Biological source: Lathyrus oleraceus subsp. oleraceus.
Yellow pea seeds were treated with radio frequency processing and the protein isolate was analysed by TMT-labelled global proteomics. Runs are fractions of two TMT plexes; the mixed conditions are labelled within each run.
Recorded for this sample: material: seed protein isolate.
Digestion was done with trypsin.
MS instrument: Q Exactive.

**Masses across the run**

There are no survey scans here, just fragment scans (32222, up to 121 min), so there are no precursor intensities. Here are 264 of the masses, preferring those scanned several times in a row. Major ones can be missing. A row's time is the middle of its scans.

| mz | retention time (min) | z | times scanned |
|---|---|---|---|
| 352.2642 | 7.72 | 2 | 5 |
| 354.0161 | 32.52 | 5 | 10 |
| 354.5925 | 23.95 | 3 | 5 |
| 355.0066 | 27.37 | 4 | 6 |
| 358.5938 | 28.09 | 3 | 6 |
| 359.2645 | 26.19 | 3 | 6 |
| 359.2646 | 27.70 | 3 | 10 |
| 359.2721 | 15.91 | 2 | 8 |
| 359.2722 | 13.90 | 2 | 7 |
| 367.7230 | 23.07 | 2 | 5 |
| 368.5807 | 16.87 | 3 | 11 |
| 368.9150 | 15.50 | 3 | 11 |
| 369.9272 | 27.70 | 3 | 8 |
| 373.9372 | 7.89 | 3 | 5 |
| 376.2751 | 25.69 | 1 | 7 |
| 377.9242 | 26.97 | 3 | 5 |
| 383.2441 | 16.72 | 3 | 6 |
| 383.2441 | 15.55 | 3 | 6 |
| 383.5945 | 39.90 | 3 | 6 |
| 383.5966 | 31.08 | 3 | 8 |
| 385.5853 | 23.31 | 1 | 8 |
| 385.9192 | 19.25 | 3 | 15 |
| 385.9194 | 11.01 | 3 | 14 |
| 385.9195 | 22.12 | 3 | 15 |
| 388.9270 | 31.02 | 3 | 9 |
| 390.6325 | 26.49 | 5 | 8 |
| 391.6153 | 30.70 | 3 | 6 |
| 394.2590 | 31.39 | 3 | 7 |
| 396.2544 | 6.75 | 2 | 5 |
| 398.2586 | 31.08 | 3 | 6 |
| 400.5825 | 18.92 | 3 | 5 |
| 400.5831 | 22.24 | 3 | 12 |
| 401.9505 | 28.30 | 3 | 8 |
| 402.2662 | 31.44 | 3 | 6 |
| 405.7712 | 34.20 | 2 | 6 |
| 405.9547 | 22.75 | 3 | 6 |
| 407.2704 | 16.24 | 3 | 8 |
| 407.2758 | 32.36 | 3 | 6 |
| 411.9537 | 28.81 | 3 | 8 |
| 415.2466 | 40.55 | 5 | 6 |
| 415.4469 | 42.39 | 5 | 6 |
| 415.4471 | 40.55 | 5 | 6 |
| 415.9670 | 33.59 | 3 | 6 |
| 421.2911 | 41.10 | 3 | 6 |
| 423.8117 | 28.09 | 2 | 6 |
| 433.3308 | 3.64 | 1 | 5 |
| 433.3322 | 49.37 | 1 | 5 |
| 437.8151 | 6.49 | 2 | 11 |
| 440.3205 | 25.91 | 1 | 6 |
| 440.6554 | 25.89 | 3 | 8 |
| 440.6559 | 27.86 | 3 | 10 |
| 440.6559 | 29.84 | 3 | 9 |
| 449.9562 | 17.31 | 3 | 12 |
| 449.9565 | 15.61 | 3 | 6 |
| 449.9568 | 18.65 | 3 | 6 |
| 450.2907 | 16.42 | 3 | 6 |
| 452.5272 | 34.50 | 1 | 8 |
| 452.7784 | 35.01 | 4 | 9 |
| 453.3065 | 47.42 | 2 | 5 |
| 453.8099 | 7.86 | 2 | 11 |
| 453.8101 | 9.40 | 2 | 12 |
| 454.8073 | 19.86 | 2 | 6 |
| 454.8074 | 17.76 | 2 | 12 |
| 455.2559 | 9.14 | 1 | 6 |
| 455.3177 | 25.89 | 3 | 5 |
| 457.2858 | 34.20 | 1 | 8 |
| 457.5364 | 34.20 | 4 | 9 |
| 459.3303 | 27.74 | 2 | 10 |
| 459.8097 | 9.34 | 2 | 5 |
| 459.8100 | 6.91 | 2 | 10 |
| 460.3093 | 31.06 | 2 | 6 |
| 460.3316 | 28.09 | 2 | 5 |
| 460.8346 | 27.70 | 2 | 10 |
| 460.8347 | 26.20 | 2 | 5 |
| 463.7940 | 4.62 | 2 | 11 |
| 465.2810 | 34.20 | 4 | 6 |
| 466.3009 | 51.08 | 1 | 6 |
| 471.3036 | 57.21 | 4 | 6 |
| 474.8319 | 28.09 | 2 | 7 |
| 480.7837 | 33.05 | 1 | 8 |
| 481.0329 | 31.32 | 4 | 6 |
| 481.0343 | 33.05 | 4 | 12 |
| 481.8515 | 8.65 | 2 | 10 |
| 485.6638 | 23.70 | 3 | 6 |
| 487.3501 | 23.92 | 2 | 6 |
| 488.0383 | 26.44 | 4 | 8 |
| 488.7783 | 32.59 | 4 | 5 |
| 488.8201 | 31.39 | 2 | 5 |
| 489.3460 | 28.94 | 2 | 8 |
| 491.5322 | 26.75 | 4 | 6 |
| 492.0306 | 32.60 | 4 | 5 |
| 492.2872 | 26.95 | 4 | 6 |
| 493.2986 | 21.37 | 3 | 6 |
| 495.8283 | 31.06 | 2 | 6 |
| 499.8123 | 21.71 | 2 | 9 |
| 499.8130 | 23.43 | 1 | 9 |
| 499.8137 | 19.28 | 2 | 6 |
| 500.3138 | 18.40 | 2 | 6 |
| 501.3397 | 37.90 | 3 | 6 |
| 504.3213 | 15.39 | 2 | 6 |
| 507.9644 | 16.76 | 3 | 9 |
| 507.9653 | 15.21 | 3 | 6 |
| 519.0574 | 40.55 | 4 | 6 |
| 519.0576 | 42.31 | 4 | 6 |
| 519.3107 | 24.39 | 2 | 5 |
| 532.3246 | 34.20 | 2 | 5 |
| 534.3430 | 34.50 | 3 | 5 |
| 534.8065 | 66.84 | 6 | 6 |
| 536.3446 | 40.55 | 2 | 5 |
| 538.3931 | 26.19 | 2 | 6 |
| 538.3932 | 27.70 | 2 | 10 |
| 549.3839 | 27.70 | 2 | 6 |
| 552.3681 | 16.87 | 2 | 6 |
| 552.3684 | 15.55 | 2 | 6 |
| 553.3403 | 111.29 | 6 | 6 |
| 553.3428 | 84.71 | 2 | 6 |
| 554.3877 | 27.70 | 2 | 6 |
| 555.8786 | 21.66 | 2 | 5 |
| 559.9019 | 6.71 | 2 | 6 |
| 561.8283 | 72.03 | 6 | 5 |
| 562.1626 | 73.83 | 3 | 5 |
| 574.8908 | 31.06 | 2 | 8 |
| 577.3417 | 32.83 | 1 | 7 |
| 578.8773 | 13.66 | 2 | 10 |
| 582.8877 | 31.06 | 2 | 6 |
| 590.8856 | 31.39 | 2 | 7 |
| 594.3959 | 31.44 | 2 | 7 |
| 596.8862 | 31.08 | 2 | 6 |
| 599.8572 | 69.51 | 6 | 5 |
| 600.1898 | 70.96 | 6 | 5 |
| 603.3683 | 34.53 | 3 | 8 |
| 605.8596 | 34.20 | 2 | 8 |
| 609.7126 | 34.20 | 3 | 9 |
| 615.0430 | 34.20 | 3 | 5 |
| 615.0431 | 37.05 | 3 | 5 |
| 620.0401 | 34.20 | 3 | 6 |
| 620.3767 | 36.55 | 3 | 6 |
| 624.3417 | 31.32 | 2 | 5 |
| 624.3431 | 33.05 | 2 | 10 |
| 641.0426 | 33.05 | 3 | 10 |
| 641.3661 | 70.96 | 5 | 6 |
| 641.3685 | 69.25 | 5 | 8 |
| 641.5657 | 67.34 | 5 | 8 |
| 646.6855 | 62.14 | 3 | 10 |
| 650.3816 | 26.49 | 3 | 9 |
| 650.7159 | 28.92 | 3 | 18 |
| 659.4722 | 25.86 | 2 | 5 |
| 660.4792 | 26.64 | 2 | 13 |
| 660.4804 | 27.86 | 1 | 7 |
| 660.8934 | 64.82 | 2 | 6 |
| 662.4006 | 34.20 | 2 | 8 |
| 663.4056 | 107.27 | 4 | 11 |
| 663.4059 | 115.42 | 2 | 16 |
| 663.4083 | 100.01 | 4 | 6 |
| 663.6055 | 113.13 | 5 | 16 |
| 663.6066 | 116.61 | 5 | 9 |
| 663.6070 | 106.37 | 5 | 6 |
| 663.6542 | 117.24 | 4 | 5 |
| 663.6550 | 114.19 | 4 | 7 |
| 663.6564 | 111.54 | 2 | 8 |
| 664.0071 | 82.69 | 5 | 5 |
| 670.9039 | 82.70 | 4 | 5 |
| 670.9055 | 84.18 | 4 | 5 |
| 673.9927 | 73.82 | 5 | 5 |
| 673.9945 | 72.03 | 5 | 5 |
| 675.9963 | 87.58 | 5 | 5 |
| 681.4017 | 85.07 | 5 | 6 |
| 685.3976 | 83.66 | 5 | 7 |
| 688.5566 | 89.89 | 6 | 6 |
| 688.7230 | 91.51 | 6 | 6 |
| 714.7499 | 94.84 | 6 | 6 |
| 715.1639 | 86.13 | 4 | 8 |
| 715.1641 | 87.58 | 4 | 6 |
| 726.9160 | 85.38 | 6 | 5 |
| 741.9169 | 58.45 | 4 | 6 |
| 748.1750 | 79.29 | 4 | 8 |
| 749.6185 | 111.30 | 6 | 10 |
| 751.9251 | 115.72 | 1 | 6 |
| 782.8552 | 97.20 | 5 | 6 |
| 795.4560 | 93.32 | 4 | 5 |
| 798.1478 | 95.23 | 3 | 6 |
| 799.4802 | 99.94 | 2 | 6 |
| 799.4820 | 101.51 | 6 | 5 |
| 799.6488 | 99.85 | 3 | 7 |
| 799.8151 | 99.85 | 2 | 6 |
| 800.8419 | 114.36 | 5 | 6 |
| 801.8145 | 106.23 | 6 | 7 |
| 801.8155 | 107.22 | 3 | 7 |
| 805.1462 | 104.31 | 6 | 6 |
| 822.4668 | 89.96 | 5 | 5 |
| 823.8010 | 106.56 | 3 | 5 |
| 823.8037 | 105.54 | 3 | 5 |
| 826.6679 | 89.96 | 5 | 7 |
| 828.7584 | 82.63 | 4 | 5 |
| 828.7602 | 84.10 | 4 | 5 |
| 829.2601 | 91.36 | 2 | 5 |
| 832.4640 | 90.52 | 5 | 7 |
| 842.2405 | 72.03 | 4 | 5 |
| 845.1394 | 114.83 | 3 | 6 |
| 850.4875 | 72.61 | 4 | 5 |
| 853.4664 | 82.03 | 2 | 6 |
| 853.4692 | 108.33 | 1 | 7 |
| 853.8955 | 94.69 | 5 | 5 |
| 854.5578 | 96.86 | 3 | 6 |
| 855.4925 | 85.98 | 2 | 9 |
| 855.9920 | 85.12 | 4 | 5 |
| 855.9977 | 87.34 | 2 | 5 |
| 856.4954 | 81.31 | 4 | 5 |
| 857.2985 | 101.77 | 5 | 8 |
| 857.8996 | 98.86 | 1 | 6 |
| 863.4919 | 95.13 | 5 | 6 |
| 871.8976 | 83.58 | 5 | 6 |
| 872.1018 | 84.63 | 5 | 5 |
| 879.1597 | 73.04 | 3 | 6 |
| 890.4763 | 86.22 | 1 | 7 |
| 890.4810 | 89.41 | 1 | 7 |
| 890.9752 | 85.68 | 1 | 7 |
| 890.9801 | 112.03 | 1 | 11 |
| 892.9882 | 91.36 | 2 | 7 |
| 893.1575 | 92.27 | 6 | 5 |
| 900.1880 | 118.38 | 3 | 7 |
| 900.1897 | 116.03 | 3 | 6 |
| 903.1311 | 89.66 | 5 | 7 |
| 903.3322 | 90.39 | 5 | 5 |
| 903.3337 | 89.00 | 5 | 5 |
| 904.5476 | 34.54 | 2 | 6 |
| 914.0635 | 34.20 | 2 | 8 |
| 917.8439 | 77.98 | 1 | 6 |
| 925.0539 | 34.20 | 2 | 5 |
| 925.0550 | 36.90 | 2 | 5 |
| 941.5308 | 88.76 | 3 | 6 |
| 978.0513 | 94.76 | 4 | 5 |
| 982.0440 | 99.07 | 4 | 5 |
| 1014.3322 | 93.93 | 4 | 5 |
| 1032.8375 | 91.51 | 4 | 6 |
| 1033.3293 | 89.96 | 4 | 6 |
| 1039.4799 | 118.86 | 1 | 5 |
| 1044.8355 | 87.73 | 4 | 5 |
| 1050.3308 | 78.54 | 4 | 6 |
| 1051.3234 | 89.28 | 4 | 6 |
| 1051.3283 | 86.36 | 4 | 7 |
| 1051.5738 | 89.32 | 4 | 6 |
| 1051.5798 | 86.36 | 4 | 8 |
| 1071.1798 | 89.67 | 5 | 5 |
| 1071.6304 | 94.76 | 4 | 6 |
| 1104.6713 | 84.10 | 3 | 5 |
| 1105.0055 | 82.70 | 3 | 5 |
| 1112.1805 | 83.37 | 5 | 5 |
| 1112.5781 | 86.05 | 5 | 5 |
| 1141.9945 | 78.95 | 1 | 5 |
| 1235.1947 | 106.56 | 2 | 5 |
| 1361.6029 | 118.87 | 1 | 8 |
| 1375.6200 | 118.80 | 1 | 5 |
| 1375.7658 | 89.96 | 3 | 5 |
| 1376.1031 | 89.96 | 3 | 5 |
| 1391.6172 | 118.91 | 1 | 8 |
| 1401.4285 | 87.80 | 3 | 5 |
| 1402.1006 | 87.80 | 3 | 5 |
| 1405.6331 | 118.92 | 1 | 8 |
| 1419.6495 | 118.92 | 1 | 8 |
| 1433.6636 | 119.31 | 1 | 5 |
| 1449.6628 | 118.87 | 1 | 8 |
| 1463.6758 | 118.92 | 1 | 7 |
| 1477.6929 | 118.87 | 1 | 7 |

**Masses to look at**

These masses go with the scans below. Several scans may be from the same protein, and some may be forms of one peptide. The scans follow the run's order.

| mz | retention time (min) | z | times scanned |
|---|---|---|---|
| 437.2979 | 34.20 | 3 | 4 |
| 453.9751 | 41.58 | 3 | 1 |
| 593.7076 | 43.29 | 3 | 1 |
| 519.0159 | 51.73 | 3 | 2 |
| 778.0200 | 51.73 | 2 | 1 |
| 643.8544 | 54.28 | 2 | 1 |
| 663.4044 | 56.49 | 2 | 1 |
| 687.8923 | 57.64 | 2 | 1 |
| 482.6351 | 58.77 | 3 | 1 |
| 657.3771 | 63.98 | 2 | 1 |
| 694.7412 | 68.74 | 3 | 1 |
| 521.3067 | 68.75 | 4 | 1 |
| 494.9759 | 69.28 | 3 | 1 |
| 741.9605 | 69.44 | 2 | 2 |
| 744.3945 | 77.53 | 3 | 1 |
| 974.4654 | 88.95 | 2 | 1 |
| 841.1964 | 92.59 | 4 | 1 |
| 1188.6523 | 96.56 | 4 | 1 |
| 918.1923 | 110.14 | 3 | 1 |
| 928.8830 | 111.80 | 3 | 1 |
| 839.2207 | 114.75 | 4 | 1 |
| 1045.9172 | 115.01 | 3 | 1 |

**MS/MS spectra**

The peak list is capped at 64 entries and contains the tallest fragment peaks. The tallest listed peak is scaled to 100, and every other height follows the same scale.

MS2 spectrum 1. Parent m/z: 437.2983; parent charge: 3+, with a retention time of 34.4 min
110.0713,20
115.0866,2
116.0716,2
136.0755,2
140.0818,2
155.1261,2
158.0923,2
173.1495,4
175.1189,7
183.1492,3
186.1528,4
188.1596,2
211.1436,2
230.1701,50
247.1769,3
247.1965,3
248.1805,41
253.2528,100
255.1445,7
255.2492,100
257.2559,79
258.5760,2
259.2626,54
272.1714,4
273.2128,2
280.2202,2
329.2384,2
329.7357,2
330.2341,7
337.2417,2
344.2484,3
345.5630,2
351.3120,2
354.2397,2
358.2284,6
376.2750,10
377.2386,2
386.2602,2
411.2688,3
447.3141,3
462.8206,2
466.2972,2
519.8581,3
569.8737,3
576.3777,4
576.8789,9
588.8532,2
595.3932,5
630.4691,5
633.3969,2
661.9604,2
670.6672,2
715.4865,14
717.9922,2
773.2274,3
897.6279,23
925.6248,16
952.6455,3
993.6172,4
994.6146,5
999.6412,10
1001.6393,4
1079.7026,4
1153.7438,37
Labelled peaks: 175.1189 (y1), 272.1714 (y2), 595.3932 (y5), 952.6455 (y6), 358.2284 (b1), 715.4865 (b2), 925.6248 (b4), 519.8581 (b5²⁺), 158.0923 (y1-NH3), 255.1445 (y2-NH3), 330.2341 (a1), 897.6279 (a4), 230.1701 (intact tag)
Suggested sequence: [+229.1629]-QK[+229.1629]PILPR (prob. 90%)
Protein: TFIIS N-terminal domain-containing protein (KIW84_052049, A0A9D4WLM8)

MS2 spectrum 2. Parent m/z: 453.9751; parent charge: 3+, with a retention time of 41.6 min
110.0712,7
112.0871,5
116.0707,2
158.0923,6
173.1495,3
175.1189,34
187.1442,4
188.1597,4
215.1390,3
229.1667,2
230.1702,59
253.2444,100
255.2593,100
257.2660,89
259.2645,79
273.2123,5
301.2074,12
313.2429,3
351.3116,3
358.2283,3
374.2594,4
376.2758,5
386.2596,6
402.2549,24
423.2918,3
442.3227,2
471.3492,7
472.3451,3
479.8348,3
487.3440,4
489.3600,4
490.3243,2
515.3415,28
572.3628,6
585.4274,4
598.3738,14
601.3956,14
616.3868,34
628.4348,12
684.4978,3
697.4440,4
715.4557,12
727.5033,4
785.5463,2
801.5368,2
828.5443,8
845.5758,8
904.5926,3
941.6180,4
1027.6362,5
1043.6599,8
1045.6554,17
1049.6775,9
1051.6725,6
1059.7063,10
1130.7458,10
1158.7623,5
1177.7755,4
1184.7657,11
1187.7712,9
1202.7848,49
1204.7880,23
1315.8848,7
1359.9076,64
Labelled peaks: 376.2758 (y1), 489.3600 (y2), 845.5758 (y5), 423.2918 (y5²⁺), 479.8348 (y6²⁺), 1059.7063 (y7), 301.2074 (b1), 402.2549 (b2), 515.3415 (b3), 471.3492 (y2-H2O), 828.5443 (y5-NH3), 273.2123 (a1), 374.2594 (a2), 487.3440 (a3), 1359.9076 (precursor), 112.0871 (Imm-R-NH3), 230.1702 (intact tag)
Suggested sequence: [+229.1629]-ATLRSILK[+229.1629] (prob. 90%)
Protein: non-specific serine/threonine protein kinase (KIW84_071566, A0A9D4VL11)

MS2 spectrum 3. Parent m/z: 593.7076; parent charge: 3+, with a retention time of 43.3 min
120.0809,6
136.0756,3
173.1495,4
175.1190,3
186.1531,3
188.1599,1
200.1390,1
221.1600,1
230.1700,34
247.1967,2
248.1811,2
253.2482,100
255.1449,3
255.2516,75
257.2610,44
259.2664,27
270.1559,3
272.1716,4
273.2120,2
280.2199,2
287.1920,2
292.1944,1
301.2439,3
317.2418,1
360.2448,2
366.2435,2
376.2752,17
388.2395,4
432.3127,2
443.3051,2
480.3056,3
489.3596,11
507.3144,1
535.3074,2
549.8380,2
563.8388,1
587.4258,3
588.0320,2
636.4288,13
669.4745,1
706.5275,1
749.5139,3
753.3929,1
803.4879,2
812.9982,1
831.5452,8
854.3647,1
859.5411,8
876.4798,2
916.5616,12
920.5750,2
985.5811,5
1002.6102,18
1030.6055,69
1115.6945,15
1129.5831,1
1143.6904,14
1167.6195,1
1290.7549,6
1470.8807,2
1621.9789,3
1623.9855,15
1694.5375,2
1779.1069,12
Labelled peaks: 376.2752 (y1), 489.3596 (y2), 636.4288 (y3), 749.5139 (y4), 920.5750 (y6), 587.4258 (b1), 366.2435 (b3²⁺), 859.5411 (b4), 916.5616 (b5), 1030.6055 (b6), 1143.6904 (b7), 1290.7549 (b8), 563.8388 (b7-NH3²⁺), 831.5452 (a4), 1002.6102 (a6), 1115.6945 (a7), 588.0320 (precursor-NH3³⁺), 1779.1069 (precursor), 120.0809 (Imm-F), 230.1700 (intact tag)
Suggested sequence: [+229.1629]-K[+229.1629]SGQGNIFIK[+229.1629] (prob. 99%)
Protein: Polyadenylate-binding protein (KIW84_073253, A0A9D4VN47)

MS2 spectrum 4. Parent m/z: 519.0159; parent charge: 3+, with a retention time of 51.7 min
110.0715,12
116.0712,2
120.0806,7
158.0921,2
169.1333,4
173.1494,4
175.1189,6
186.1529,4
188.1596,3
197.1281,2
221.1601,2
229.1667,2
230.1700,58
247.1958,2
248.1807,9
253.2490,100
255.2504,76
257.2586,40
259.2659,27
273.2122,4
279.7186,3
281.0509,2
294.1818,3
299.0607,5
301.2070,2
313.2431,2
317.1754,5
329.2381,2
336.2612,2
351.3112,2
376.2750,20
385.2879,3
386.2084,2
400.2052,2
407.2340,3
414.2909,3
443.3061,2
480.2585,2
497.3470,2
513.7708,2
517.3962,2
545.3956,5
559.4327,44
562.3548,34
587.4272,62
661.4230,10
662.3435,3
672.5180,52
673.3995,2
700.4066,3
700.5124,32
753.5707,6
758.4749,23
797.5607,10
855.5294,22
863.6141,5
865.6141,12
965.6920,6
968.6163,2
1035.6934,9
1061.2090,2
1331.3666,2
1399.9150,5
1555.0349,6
Labelled peaks: 376.2750 (y1), 562.3548 (y2), 661.4230 (y3), 758.4749 (y4), 855.5294 (y5), 968.6163 (y6), 587.4272 (b1), 700.5124 (b2), 797.5607 (b3), 497.3470 (b5²⁺), 559.4327 (a1), 672.5180 (a2), 1555.0349 (precursor), 294.1818 (internal PPV), 480.2585 (internal PPVW), 230.1700 (intact tag)
Suggested sequence: [+229.1629]-K[+229.1629]LPPVWK[+229.1629] (prob. 99%)
Protein: Small ribosomal subunit protein uS15 (RPS13, P46298)

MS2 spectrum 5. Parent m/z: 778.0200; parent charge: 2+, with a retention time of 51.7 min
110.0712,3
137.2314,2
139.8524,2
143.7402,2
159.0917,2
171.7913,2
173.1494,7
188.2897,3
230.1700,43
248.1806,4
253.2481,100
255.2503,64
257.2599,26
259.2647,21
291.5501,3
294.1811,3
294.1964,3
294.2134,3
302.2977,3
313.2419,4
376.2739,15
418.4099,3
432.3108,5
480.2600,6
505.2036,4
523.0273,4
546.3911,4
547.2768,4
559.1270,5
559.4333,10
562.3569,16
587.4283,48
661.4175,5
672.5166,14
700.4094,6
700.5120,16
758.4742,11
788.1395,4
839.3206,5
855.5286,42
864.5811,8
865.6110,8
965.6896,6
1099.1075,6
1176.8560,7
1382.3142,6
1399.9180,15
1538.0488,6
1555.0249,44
Same neutral mass as scan 4, at another charge and at about the same time. The peaks in common include that scan's b1, b2, y1, y2, y3, y4 and y5.
Labelled peaks: 376.2739 (y1), 562.3569 (y2), 661.4175 (y3), 758.4742 (y4), 855.5286 (y5), 587.4283 (b1), 700.5120 (b2), 559.4333 (a1), 672.5166 (a2), 1555.0249 (precursor), 294.1811 (internal PPV), 480.2600 (internal PPVW), 159.0917 (Imm-W), 230.1700 (intact tag)
Suggested sequence: [+229.1629]-K[+229.1629]LPPVWK[+229.1629] (prob. 99%)
Protein: Small ribosomal subunit protein uS15 (RPS13, P46298)

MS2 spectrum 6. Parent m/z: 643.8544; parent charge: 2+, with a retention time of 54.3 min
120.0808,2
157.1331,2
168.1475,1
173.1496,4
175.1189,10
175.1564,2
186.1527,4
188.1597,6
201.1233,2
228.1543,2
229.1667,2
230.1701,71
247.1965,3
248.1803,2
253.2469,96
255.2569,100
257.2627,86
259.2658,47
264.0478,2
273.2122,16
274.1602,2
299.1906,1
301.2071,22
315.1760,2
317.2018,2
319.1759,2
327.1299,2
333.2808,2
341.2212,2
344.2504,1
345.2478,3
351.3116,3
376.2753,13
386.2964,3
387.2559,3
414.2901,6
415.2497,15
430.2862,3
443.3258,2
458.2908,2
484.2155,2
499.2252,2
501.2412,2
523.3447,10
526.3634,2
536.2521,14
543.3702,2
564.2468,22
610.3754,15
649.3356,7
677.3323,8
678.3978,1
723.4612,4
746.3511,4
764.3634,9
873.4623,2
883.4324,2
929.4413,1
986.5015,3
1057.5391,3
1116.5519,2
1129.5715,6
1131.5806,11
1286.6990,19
Labelled peaks: 376.2753 (y1), 523.3447 (y2), 610.3754 (y3), 723.4612 (y4), 986.5015 (y6), 301.2071 (b1), 415.2497 (b2), 564.2468 (b3), 677.3323 (b4), 764.3634 (b5), 746.3511 (b5-H2O), 273.2122 (a1), 387.2559 (a2), 536.2521 (a3), 649.3356 (a4), 1286.6990 (precursor), 120.0808 (Imm-F), 230.1701 (intact tag)
Suggested sequence: [+229.1629]-ANC[+45.9877]ISFK[+229.1629] (prob. 90%)
Protein: UDP-arabinopyranose mutase (KIW84_036192, A0A9D4Y4X1)

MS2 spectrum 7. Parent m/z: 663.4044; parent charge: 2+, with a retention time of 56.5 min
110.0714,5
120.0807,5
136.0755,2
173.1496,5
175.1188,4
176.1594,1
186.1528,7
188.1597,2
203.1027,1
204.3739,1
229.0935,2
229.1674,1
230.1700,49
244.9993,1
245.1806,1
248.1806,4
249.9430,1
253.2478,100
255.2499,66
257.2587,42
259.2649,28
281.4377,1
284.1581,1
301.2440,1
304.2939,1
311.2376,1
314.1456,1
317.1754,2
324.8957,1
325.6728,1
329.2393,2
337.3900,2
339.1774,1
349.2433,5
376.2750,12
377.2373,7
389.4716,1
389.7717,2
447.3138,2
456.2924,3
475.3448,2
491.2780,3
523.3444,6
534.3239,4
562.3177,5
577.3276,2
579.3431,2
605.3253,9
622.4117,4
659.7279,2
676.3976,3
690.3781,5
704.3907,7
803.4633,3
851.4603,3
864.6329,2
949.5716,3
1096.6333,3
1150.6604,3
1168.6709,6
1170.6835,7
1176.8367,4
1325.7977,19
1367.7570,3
Labelled peaks: 376.2750 (y1), 475.3448 (y2), 622.4117 (y3), 949.5716 (y6), 377.2373 (b1), 491.2780 (b2), 605.3253 (b3), 704.3907 (b4), 851.4603 (b5), 349.2433 (a1), 577.3276 (a3), 676.3976 (a4), 1325.7977 (precursor), 120.0807 (Imm-F), 230.1700 (intact tag)
Suggested sequence: [+229.1629]-FNNVFVK[+229.1629] (prob. 90%)
Protein: Polyadenylate-binding protein (KIW84_073253, A0A9D4VN47)

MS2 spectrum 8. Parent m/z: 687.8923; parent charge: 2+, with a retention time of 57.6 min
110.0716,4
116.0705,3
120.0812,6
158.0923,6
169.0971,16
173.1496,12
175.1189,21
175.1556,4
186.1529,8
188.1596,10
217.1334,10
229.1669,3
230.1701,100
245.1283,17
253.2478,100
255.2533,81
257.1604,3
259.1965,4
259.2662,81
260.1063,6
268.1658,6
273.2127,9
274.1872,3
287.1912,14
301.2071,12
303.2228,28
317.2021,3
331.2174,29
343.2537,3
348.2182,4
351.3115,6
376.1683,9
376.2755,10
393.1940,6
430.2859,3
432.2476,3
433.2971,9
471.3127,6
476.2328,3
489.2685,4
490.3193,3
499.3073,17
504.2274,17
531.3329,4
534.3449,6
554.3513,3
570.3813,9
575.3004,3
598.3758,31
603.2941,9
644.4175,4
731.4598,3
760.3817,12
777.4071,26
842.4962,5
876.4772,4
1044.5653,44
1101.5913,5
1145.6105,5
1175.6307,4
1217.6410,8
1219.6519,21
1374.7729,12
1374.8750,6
Labelled peaks: 175.1189 (y1), 274.1872 (y2), 777.4071 (y6), 876.4772 (y7), 489.2685 (y8²⁺), 301.2071 (b1), 499.3073 (b3), 598.3758 (b4), 842.4962 (b6), 1101.5913 (b8), 158.0923 (y1-NH3), 257.1604 (y2-NH3), 760.3817 (y6-NH3), 273.2127 (a1), 471.3127 (a3), 570.3813 (a4), 1374.7729 (precursor), 120.0812 (Imm-F), 230.1701 (intact tag)
Suggested sequence: [+229.1629]-APTVPFMQVR (prob. 75%)

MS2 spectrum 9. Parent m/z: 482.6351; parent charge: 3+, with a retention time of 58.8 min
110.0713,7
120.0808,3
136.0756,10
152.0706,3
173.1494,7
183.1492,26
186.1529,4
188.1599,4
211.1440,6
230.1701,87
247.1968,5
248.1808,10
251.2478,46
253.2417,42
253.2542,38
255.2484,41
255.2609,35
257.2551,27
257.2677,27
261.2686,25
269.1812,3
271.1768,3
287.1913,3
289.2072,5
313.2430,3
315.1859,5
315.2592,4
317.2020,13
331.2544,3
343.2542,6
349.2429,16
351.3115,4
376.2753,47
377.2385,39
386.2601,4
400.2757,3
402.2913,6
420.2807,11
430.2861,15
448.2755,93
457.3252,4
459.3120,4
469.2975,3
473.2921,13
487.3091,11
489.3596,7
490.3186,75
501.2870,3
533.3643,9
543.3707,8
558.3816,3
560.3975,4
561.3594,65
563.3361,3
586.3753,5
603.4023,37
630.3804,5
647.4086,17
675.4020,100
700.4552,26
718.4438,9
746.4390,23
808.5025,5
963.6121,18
Labelled peaks: 376.2753 (y1), 490.3186 (y2), 603.4023 (y3), 700.4552 (y4), 377.2385 (b1), 448.2755 (b2), 561.3594 (b3), 675.4020 (b4), 746.4390 (b5), 473.2921 (y2-NH3), 586.3753 (y3-NH3), 349.2429 (a1), 420.2807 (a2), 533.3643 (a3), 647.4086 (a4), 718.4438 (a5), 183.1492 (internal PL-CO), 211.1440 (internal PL), 120.0808 (Imm-F), 230.1701 (intact tag)
Suggested sequence: [+229.1629]-FALNAPLNK[+229.1629] (prob. 99%)
Protein: 12-oxophytodienoate reductase 11 (KIW84_025560, A0A9D4YIQ8)

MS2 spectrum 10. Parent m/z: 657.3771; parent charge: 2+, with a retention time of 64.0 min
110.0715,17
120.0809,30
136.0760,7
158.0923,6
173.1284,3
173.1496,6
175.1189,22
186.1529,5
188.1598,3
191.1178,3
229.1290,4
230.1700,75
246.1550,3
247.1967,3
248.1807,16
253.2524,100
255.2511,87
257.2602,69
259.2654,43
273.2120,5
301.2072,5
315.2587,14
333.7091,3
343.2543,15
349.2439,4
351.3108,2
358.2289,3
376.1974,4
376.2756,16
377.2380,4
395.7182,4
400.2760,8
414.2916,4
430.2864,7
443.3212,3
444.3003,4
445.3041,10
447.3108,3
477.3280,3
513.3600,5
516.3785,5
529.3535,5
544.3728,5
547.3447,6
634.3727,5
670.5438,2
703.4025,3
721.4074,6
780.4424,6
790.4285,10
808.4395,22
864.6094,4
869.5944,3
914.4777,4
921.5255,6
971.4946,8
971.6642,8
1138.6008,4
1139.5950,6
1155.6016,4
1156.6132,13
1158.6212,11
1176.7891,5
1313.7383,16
Labelled peaks: 175.1189 (y1), 246.1550 (y2), 914.4777 (y8), 971.4946 (y9), 343.2543 (b1), 400.2760 (b2), 547.3447 (b3), 634.3727 (b4), 721.4074 (b5), 808.4395 (b6), 921.5255 (b7), 158.0923 (y1-NH3), 229.1290 (y2-NH3), 376.1974 (y3-NH3), 703.4025 (b5-H2O), 790.4285 (b6-H2O), 315.2587 (a1), 780.4424 (a6), 1313.7383 (precursor), 120.0809 (Imm-F), 230.1700 (intact tag)
Suggested sequence: [+229.1629]-LGFSSSLFAR (prob. 99%)
Protein: GLC7-interacting protein 2 (KIW84_061701, A0A9D5A4J5)

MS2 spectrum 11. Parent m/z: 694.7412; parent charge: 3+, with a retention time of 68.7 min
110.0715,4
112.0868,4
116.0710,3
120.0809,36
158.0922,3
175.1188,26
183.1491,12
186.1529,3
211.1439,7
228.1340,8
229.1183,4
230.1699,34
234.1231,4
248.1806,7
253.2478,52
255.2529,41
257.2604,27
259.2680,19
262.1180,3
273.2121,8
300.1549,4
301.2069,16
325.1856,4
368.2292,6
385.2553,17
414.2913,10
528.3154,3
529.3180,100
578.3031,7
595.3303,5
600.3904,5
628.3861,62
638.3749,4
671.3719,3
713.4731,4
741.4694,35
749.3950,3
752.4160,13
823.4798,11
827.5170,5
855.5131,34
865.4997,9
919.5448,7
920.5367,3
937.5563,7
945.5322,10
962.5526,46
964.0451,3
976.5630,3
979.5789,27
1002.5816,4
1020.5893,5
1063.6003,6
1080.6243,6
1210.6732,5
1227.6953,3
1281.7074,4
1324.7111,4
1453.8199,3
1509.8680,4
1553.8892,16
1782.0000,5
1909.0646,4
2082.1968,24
Labelled peaks: 175.1188 (y1), 385.2553 (y3), 979.5789 (y8), 1080.6243 (y9), 1227.6953 (y10), 671.3719 (y11²⁺), 1553.8892 (y13), 1782.0000 (y15), 301.2069 (b1), 414.2913 (b2), 529.3180 (b3), 628.3861 (b4), 741.4694 (b5), 855.5131 (b6), 1002.5816 (b7), 158.0922 (y1-NH3), 368.2292 (y3-NH3), 638.3749 (y5-NH3), 752.4160 (y6-NH3), 865.4997 (y7-NH3), 962.5526 (y8-NH3), 1063.6003 (y9-NH3), 1210.6732 (y10-NH3), 1324.7111 (y11-NH3), 273.2121 (a1), 600.3904 (a4), 713.4731 (a5), 827.5170 (a6), 2082.1968 (precursor), 183.1491 (internal PL-CO), 211.1439 (internal PL), 228.1340 (internal LN), 229.1183 (internal LD), 234.1231 (internal NF-CO), 262.1180 (internal NF), 325.1856 (internal PLN), 595.3303 (internal PLNNR), 112.0868 (Imm-R-NH3), 120.0809 (Imm-F), 230.1699 (intact tag)
Suggested sequence: [+229.1629]-ALDVLNFTPLNNRPIR (prob. 99%)
Protein: Polyadenylate-binding protein (KIW84_073253, A0A9D4VN47)

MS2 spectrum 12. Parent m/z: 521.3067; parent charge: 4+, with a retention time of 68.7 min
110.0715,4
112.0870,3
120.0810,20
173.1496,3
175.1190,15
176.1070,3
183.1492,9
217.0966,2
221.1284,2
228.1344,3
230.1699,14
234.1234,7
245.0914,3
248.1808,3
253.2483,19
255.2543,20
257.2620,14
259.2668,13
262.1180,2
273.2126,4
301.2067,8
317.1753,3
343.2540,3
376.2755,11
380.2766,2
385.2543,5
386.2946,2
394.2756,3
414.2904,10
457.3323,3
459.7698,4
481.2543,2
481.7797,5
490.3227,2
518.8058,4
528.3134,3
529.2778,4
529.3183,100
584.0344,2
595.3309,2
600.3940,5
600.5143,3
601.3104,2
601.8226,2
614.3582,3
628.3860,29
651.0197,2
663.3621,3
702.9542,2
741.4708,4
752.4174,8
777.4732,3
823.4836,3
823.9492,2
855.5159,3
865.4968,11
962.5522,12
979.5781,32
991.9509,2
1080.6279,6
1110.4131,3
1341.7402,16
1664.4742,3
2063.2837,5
The same neutral mass as scan 11, at another charge and at about the same time. Recurring here: that scan's b3, b4, b5, b6, y1, y3, y8 and y9.
Labelled peaks: 175.1190 (y1), 385.2543 (y3), 979.5781 (y8), 1080.6279 (y9), 1341.7402 (y11), 301.2067 (b1), 414.2904 (b2), 529.3183 (b3), 628.3860 (b4), 741.4708 (b5), 855.5159 (b6), 752.4174 (y6-NH3), 865.4968 (y7-NH3), 962.5522 (y8-NH3), 481.7797 (y8-NH3²⁺), 273.2126 (a1), 386.2946 (a2), 600.3940 (a4), 228.1344 (internal LN), 234.1234 (internal NF-CO), 262.1180 (internal NF), 595.3309 (internal PLNNR), 112.0870 (Imm-R-NH3), 120.0810 (Imm-F), 230.1699 (intact tag)
Suggested sequence: [+229.1629]-ALDVLNFTPLNNRPIR (prob. 99%)
Protein: Polyadenylate-binding protein (KIW84_073253, A0A9D4VN47)

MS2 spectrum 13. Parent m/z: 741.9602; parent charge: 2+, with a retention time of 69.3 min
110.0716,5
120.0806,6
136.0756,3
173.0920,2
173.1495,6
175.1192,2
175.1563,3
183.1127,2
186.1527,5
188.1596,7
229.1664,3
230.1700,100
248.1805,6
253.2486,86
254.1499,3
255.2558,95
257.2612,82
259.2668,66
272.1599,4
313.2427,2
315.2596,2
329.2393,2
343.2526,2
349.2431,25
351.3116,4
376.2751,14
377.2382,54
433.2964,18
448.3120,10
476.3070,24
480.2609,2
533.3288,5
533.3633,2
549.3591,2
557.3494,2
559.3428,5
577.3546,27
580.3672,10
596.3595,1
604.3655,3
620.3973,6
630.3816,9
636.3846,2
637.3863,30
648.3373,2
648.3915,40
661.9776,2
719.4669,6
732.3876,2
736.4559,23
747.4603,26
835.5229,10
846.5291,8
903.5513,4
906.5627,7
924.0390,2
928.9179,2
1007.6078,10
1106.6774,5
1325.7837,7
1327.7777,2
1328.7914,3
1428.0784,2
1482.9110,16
Labelled peaks: 376.2751 (y1), 433.2964 (y2), 580.3672 (y3), 637.3863 (y4), 736.4559 (y5), 835.5229 (y6), 906.5627 (y7), 1007.6078 (y8), 1106.6774 (y9), 377.2382 (b1), 476.3070 (b2), 577.3546 (b3), 648.3915 (b4), 747.4603 (b5), 846.5291 (b6), 903.5513 (b7), 559.3428 (b3-H2O), 630.3816 (b4-H2O), 349.2431 (a1), 448.3120 (a2), 549.3591 (a3), 620.3973 (a4), 719.4669 (a5), 1482.9110 (precursor), 254.1499 (internal VTA-H2O), 272.1599 (internal VTA), 120.0806 (Imm-F), 230.1700 (intact tag)
Suggested sequence: [+229.1629]-FVTAVVGFGK[+229.1629] (prob. 99%)
Protein: 40S ribosomal protein S30 (KIW84_042219, A0A9D4XDT3)

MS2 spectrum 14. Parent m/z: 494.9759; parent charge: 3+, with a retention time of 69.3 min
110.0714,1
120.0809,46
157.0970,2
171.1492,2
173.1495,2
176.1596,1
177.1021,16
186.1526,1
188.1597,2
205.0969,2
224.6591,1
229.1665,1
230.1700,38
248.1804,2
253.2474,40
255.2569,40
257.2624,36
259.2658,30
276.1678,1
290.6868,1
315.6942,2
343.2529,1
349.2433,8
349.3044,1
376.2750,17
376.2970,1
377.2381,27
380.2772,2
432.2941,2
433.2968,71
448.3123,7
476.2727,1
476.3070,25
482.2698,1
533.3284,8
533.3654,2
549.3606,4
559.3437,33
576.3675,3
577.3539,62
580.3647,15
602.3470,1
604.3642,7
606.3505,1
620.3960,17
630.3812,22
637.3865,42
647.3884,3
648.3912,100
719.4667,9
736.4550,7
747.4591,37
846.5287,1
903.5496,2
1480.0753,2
Same neutral mass as scan 13, at another charge and at about the same time. The peaks in common include that scan's b5, b6, b7, y1, y2, y3, y4 and y5.
Labelled peaks: 376.2750 (y1), 433.2968 (y2), 580.3647 (y3), 290.6868 (y3²⁺), 637.3865 (y4), 736.4550 (y5), 377.2381 (b1), 476.3070 (b2), 577.3539 (b3), 648.3912 (b4), 747.4591 (b5), 846.5287 (b6), 903.5496 (b7), 559.3437 (b3-H2O), 630.3812 (b4-H2O), 349.2433 (a1), 448.3123 (a2), 549.3606 (a3), 620.3960 (a4), 719.4667 (a5), 157.0970 (internal VG), 177.1021 (internal GF-CO), 205.0969 (internal GF), 120.0809 (Imm-F), 230.1700 (intact tag)
Suggested sequence: [+229.1629]-FVTAVVGFGK[+229.1629] (prob. 99%)
Protein: 40S ribosomal protein S30 (KIW84_042219, A0A9D4XDT3)

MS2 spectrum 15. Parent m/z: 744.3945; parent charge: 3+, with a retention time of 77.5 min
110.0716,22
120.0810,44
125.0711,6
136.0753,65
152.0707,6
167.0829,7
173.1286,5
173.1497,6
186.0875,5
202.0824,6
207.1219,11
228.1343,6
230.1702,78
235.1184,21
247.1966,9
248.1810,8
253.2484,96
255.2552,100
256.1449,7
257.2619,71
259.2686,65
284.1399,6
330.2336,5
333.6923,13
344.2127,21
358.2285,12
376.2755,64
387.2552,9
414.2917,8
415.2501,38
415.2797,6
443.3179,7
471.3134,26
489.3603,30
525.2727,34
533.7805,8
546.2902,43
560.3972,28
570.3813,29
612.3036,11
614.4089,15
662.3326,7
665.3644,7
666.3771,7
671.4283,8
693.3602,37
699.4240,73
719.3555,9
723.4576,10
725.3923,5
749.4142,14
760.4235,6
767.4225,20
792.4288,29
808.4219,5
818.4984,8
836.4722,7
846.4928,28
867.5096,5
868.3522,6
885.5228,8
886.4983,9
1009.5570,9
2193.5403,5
Labelled peaks: 376.2755 (y1), 525.2727 (y2), 612.3036 (y3), 725.3923 (y4), 414.2917 (b2), 666.3771 (b4), 333.6923 (b4²⁺), 767.4225 (b5), 749.4142 (b5-H2O), 110.0716 (Imm-H), 120.0810 (Imm-F), 230.1702 (intact tag)
Suggested sequence: [+229.1629]-ALHDTFSTFGSILSC[+45.9877]K[+229.1629] (prob. 90%)
Protein: Polyadenylate-binding protein (KIW84_073253, A0A9D4VN47)

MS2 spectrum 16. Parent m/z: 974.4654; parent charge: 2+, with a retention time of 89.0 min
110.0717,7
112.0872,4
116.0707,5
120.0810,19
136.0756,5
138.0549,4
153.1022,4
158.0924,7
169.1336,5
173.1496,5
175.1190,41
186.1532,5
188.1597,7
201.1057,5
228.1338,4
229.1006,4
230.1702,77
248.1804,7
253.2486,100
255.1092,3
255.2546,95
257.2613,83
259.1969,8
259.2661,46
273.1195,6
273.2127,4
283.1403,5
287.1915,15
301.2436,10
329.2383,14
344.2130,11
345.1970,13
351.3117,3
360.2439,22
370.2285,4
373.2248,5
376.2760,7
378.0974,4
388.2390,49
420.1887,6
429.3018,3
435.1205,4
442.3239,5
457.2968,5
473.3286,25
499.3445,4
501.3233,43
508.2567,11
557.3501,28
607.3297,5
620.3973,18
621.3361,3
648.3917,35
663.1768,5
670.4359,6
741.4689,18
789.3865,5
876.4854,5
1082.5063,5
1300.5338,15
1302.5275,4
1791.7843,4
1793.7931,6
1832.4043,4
Labelled peaks: 175.1190 (y1), 508.2567 (y4), 621.3361 (y5), 1300.5338 (y11), 287.1915 (b1), 388.2390 (b2), 501.3233 (b3), 648.3917 (b4), 876.4854 (b6), 1082.5063 (b8), 158.0924 (y1-NH3), 273.1195 (y2-NH3), 420.1887 (y3-NH3), 370.2285 (b2-H2O), 259.1969 (a1), 360.2439 (a2), 473.3286 (a3), 620.3973 (a4), 378.0974 (internal PMC[+45.9877]), 435.1205 (internal PMC[+45.9877]G), 112.0872 (Imm-R-NH3), 120.0810 (Imm-F), 230.1702 (intact tag)
Suggested sequence: [+229.1629]-GTLFPMC[+45.9877]GMNLAFDR (prob. 90%)
Protein: UDP-arabinopyranose mutase (KIW84_036192, A0A9D4Y4X1)

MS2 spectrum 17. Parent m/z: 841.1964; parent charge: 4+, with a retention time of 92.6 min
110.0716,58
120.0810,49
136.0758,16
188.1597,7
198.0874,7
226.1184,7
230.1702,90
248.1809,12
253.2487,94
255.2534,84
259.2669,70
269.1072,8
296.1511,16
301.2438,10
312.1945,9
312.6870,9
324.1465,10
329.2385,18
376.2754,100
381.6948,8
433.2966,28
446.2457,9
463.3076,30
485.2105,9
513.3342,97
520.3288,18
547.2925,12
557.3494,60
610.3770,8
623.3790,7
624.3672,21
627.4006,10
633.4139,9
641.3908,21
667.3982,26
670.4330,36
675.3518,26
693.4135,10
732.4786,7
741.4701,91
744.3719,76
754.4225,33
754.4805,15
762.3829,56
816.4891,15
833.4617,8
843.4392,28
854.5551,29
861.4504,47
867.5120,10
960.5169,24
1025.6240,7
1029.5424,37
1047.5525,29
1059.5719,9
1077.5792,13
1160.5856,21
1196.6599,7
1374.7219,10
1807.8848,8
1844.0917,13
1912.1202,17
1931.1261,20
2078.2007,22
Labelled peaks: 376.2754 (y1), 513.3342 (y2), 641.3908 (y3), 754.4805 (y4), 1025.6240 (y7), 446.2457 (b2), 547.2925 (b3), 675.3518 (b4), 762.3829 (b5), 861.4504 (b6), 960.5169 (b7), 1047.5525 (b8), 1807.8848 (b14), 623.3790 (y3-H2O), 624.3672 (y3-NH3), 312.6870 (y3-NH3²⁺), 744.3719 (b5-H2O), 843.4392 (b6-H2O), 1029.5424 (b8-H2O), 1160.5856 (b9-H2O), 1374.7219 (b11-H2O), 833.4617 (a6), 269.1072 (internal MH), 296.1511 (internal HW-CO), 324.1465 (internal HW), 110.0716 (Imm-H), 120.0810 (Imm-F), 230.1702 (intact tag)
Suggested sequence: [+229.1629]-SETQSVVSMLTFMHWLETGTLLQHK[+229.1629] (prob. 99%)
Protein: Translin (KIW84_031622, A0A9D4XS91)
Looks chimeric with: [+229.1629]-VLDLAIPVNRPGQLQSFLLSGNQNQQNYLSGFSK[+229.1629] (5+, m/z 841.67): 463.3076 (y2), 557.3494 (b3), 610.3770 (y3), 667.3982 (y4), 670.4330 (b4), 741.4701 (b5), 854.5551 (b6), 867.5120 (y6), 1844.0917 (b15), 1931.1261 (b16), 2078.2007 (b17)

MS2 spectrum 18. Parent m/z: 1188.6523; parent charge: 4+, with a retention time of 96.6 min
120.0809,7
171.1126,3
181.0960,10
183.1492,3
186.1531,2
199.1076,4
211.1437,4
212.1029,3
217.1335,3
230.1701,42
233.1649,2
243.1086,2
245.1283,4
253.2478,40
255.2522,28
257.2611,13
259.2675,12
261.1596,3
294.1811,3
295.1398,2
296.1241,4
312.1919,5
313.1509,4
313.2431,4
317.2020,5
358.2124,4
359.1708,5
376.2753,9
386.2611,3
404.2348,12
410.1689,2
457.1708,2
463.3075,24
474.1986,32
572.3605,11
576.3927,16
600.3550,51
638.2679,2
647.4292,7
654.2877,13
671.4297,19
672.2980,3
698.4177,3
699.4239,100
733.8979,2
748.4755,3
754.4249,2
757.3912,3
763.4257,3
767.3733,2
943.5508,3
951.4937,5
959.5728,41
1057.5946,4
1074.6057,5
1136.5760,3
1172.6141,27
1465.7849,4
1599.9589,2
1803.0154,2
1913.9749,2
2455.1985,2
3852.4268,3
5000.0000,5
Labelled peaks: 376.2753 (y1), 463.3075 (y2), 576.3927 (y3), 647.4292 (y4), 748.4755 (y5), 959.5728 (y7), 1074.6057 (y8), 317.2020 (b1), 404.2348 (b2), 600.3550 (b4), 699.4239 (b5), 943.5508 (b7), 1057.5946 (b8), 1172.6141 (b9), 1465.7849 (b12-H2O), 572.3605 (a4), 671.4297 (a5), 171.1126 (internal LG), 181.0960 (internal PT-H2O), 183.1492 (internal PI-CO), 199.1076 (internal PT), 211.1437 (internal PI), 212.1029 (internal PN), 217.1335 (internal PF-CO), 233.1649 (internal LF-CO), 243.1086 (internal NQ), 245.1283 (internal PF), 261.1596 (internal LF), 294.1811 (internal PTL-H2O), 295.1398 (internal PNT-H2O), 312.1919 (internal PTL), 313.1509 (internal PNT), 358.2124 (internal PIF), 359.1708 (internal PFN), 474.1986 (internal PFND), 672.2980 (internal PFNDPT), 763.4257 (internal NQYK[+229.1629]), 120.0809 (Imm-F), 230.1701 (intact tag)
Suggested sequence: [+229.1629]-SSPVVPFNDPTLLFANAGMNQYK[+229.1629]PIFLGTVDPNTALSK[+229.1629] (prob. 90%)
Protein: Alanine--tRNA ligase (KIW84_074006, A0A9D4VSK7)

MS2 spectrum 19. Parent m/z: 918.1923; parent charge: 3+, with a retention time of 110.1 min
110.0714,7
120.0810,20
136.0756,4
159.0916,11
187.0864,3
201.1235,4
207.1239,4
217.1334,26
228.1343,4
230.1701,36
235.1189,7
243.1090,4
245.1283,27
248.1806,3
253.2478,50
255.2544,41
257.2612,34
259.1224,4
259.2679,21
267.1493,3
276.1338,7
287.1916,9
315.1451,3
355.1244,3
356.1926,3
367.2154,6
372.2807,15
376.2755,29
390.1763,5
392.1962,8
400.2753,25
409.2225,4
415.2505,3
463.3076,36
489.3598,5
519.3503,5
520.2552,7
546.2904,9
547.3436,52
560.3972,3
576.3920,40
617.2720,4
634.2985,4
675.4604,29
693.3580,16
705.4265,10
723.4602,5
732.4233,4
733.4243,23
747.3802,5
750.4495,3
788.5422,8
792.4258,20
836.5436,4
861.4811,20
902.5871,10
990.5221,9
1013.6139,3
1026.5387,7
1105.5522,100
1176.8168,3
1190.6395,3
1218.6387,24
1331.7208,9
Labelled peaks: 376.2755 (y1), 463.3076 (y2), 576.3920 (y3), 675.4604 (y4), 788.5422 (y5), 902.5871 (y6), 287.1916 (b1), 400.2753 (b2), 547.3436 (b3), 733.4243 (b4), 861.4811 (b5), 990.5221 (b6), 1105.5522 (b7), 1218.6387 (b8), 1331.7208 (b9), 1013.6139 (y7-NH3), 372.2807 (a2), 519.3503 (a3), 705.4265 (a4), 1190.6395 (a8), 201.1235 (internal LS), 217.1334 (internal PF-CO), 228.1343 (internal NL), 243.1090 (internal QN), 245.1283 (internal PF), 276.1338 (internal FQ), 315.1451 (internal WQ), 356.1926 (internal QNL), 390.1763 (internal FQN), 392.1962 (internal PFF), 520.2552 (internal PFFQ), 634.2985 (internal PFFQN), 747.3802 (internal PFFQNL), 120.0810 (Imm-F), 159.0916 (Imm-W), 230.1701 (intact tag)
Suggested sequence: [+229.1629]-GIFWQEDIIPFFQNLVLSK[+229.1629] (prob. 99%)
Protein: a variant or close relative of UDP-arabinopyranose mutase (KIW84_036192, A0A9D4Y4X1)
Looks chimeric with: [+229.1629]-NAMFVPHYNLNANSIIYALK[+229.1629] (3+, m/z 917.84): 415.2505 (b2), 489.3598 (y2), 546.2904 (b3), 560.3972 (y3), 693.3580 (b4), 723.4602 (y4), 792.4258 (b5), 836.5436 (y5), 1026.5387 (b7)

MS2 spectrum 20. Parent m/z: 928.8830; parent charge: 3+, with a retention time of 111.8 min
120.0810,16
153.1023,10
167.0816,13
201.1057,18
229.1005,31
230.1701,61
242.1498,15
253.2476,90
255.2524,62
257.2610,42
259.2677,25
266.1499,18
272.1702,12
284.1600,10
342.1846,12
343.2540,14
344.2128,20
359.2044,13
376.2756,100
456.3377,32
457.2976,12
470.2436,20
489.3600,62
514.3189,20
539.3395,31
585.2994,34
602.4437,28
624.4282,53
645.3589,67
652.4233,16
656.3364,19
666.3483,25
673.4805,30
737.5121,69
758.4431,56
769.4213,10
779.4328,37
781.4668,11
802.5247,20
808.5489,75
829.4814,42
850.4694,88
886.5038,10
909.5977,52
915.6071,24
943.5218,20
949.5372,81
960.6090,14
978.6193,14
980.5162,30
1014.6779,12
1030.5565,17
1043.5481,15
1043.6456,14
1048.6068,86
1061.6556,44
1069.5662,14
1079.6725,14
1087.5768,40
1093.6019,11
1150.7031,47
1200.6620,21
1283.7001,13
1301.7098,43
Labelled peaks: 376.2756 (y1), 489.3600 (y2), 602.4437 (y3), 673.4805 (y4), 802.5247 (y5), 915.6071 (y6), 1014.6779 (y7), 344.2128 (b1), 457.2976 (b2), 514.3189 (b3), 645.3589 (b4), 758.4431 (b5), 829.4814 (b6), 886.5038 (b7), 943.5218 (b8), 1030.5565 (b9), 1087.5768 (b10), 1200.6620 (b11), 1301.7098 (b12), 1069.5662 (b10-H2O), 1283.7001 (b12-H2O), 242.1498 (internal IAG), 342.1846 (internal PML), 470.2436 (internal PMLQ), 230.1701 (intact tag)
Suggested sequence: [+229.1629]-NIGMIAGGSGITPMLQVIEAILK[+229.1629] (prob. 90%)
Protein: NADH-cytochrome b5 reductase (KIW84_041359, A0A9D4XCF2)
Looks chimeric with: [+229.1629]-TM[+15.9949]FGIAVVPSVLLALGMAIAPESPR (3+, m/z 929.19): 272.1702 (y2), 359.2044 (y3), 585.2994 (y5), 656.3364 (y6), 769.4213 (y7)

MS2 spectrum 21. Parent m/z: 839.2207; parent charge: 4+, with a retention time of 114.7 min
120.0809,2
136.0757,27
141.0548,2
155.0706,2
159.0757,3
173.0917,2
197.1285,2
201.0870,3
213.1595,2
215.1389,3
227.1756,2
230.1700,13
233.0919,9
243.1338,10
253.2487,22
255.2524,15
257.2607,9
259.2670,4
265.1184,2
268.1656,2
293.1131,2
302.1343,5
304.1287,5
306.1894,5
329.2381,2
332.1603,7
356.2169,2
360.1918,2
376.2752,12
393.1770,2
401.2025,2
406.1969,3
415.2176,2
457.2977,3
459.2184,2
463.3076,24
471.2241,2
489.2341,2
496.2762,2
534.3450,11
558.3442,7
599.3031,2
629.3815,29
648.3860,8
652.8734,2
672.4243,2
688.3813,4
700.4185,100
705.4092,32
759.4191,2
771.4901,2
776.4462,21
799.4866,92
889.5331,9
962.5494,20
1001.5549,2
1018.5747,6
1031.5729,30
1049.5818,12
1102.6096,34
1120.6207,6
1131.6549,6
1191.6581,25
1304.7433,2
Labelled peaks: 376.2752 (y1), 463.3076 (y2), 534.3450 (y3), 648.3860 (y4), 705.4092 (y5), 776.4462 (y6), 889.5331 (y7), 1018.5747 (y8), 1131.6549 (y9), 329.2381 (b1), 457.2977 (b3), 558.3442 (b4), 629.3815 (b5), 700.4185 (b6), 799.4866 (b7), 962.5494 (b8), 1049.5818 (b9), 1120.6207 (b10), 1191.6581 (b11), 1304.7433 (b12), 688.3813 (y5-NH3), 759.4191 (y6-NH3), 1001.5549 (y8-NH3), 1031.5729 (b9-H2O), 1102.6096 (b10-H2O), 672.4243 (a6), 771.4901 (a7), 159.0757 (internal SA), 173.0917 (internal AT), 197.1285 (internal LT-H2O), 201.0870 (internal AE), 213.1595 (internal VL), 215.1389 (internal LT), 227.1756 (internal IL), 243.1338 (internal LE), 265.1184 (internal EY-CO), 293.1131 (internal EY), 302.1343 (internal TAE), 356.2169 (internal ILE), 393.1770 (internal YSAA), 401.2025 (internal TAEV), 406.1969 (internal LEY), 415.2176 (internal LTAE), 136.0757 (Imm-Y), 230.1700 (intact tag)
Suggested sequence: [+229.1629]-VGATAAVYSAAILEYLTAEVLELAGNASK[+229.1629] (prob. 99%)
Protein: Histone H2A (KIW84_041432, A0A9D5AR46)

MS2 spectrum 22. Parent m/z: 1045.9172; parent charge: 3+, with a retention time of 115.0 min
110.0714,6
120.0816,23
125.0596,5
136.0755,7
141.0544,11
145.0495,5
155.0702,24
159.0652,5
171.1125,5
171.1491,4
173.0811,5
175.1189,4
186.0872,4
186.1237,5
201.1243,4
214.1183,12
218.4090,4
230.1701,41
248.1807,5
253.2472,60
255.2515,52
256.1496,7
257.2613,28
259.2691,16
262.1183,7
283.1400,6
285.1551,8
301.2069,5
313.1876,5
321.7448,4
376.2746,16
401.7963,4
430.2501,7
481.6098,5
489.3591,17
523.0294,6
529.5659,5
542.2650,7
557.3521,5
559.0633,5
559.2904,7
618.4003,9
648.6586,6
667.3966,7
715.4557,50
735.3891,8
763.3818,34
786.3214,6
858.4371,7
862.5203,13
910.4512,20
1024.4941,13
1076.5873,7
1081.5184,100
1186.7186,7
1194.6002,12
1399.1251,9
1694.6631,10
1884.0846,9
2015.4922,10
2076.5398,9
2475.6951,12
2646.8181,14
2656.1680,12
Labelled peaks: 376.2746 (y1), 489.3591 (y2), 618.4003 (y3), 715.4557 (y4), 862.5203 (y5), 301.2069 (b1), 430.2501 (b2), 559.2904 (b3), 763.3818 (b5), 910.4512 (b6), 1024.4941 (b7), 1081.5184 (b8), 1194.6002 (b9), 735.3891 (a5), 285.1551 (internal NGL), 313.1876 (internal VNV), 120.0816 (Imm-F), 230.1701 (intact tag)
Suggested sequence: [+229.1629]-AEEGFFNGLVNVVANVLGDVFPELK[+229.1629] (prob. 90%)
Protein: Alanine--tRNA ligase (KIW84_074006, A0A9D4VSK7)

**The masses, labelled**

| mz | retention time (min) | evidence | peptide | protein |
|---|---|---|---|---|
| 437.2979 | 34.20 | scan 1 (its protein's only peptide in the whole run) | [+229.1629]-QK[+229.1629]PILPR | TFIIS N-terminal domain-containing protein (A0A9D4WLM8) (rests on one peptide) |
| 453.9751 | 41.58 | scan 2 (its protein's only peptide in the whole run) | [+229.1629]-ATLRSILK[+229.1629] | non-specific serine/threonine protein kinase (A0A9D4VL11) (rests on one peptide) |
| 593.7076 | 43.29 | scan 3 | [+229.1629]-K[+229.1629]SGQGNIFIK[+229.1629] | Polyadenylate-binding protein (A0A9D4VN47) |
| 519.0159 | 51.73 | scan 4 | [+229.1629]-K[+229.1629]LPPVWK[+229.1629] | RPS13 |
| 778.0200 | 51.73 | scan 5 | [+229.1629]-K[+229.1629]LPPVWK[+229.1629] | RPS13 |
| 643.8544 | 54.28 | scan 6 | [+229.1629]-ANC[+45.9877]ISFK[+229.1629] | UDP-arabinopyranose mutase (A0A9D4Y4X1) |
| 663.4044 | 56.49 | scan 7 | [+229.1629]-FNNVFVK[+229.1629] | Polyadenylate-binding protein (A0A9D4VN47) |
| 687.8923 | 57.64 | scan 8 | [+229.1629]-APTVPFMQVR (uncertain) | - |
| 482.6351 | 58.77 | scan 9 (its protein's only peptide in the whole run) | [+229.1629]-FALNAPLNK[+229.1629] | 12-oxophytodienoate reductase 11 (A0A9D4YIQ8) (rests on one peptide) |
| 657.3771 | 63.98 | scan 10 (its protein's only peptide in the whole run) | [+229.1629]-LGFSSSLFAR | GLC7-interacting protein 2 (A0A9D5A4J5) (rests on one peptide) |
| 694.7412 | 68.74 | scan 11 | [+229.1629]-ALDVLNFTPLNNRPIR | Polyadenylate-binding protein (A0A9D4VN47) |
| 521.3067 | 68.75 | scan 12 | [+229.1629]-ALDVLNFTPLNNRPIR | Polyadenylate-binding protein (A0A9D4VN47) |
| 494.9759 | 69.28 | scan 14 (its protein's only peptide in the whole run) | [+229.1629]-FVTAVVGFGK[+229.1629] | 40S ribosomal protein S30 (A0A9D4XDT3) (rests on one peptide) |
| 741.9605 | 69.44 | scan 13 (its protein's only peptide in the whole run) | [+229.1629]-FVTAVVGFGK[+229.1629] | 40S ribosomal protein S30 (A0A9D4XDT3) (rests on one peptide) |
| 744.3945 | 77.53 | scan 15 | [+229.1629]-ALHDTFSTFGSILSC[+45.9877]K[+229.1629] | Polyadenylate-binding protein (A0A9D4VN47) |
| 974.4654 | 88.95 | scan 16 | [+229.1629]-GTLFPMC[+45.9877]GMNLAFDR | UDP-arabinopyranose mutase (A0A9D4Y4X1) |
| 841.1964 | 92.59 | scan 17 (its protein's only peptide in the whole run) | [+229.1629]-SETQSVVSMLTFMHWLETGTLLQHK[+229.1629] | Translin (A0A9D4XS91) (rests on one peptide) |
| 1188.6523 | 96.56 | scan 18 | [+229.1629]-SSPVVPFNDPTLLFANAGMNQYK[+229.1629]PIFLGTVDPNTALSK[+229.1629] | Alanine--tRNA ligase (A0A9D4VSK7) |
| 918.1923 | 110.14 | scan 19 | [+229.1629]-GIFWQEDIIPFFQNLVLSK[+229.1629] | a variant or close relative of UDP-arabinopyranose mutase (A0A9D4Y4X1) |
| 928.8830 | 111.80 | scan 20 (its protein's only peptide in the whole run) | [+229.1629]-NIGMIAGGSGITPMLQVIEAILK[+229.1629] | NADH-cytochrome b5 reductase (A0A9D4XCF2) (rests on one peptide) |
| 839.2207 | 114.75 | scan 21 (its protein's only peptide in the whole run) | [+229.1629]-VGATAAVYSAAILEYLTAEVLELAGNASK[+229.1629] | Histone H2A (A0A9D5AR46) (rests on one peptide) |
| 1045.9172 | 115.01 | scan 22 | [+229.1629]-AEEGFFNGLVNVVANVLGDVFPELK[+229.1629] | Alanine--tRNA ligase (A0A9D4VSK7) |

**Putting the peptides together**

- Scans 3, 7, 11, 12 and 15: 4 peptides of Polyadenylate-binding protein (KIW84_073253, A0A9D4VN47). These scans cover residues 95-110, 122-131, 141-156 and 216-222 of its 658 residues.
- Scans 6, 16 and 19: 3 peptides of UDP-arabinopyranose mutase (KIW84_036192, A0A9D4Y4X1) or of its close relatives.
- Scans 18 and 22: 2 peptides of Alanine--tRNA ligase (KIW84_074006, A0A9D4VSK7). These scans cover residues 78-115 and 390-414 of its 994 residues.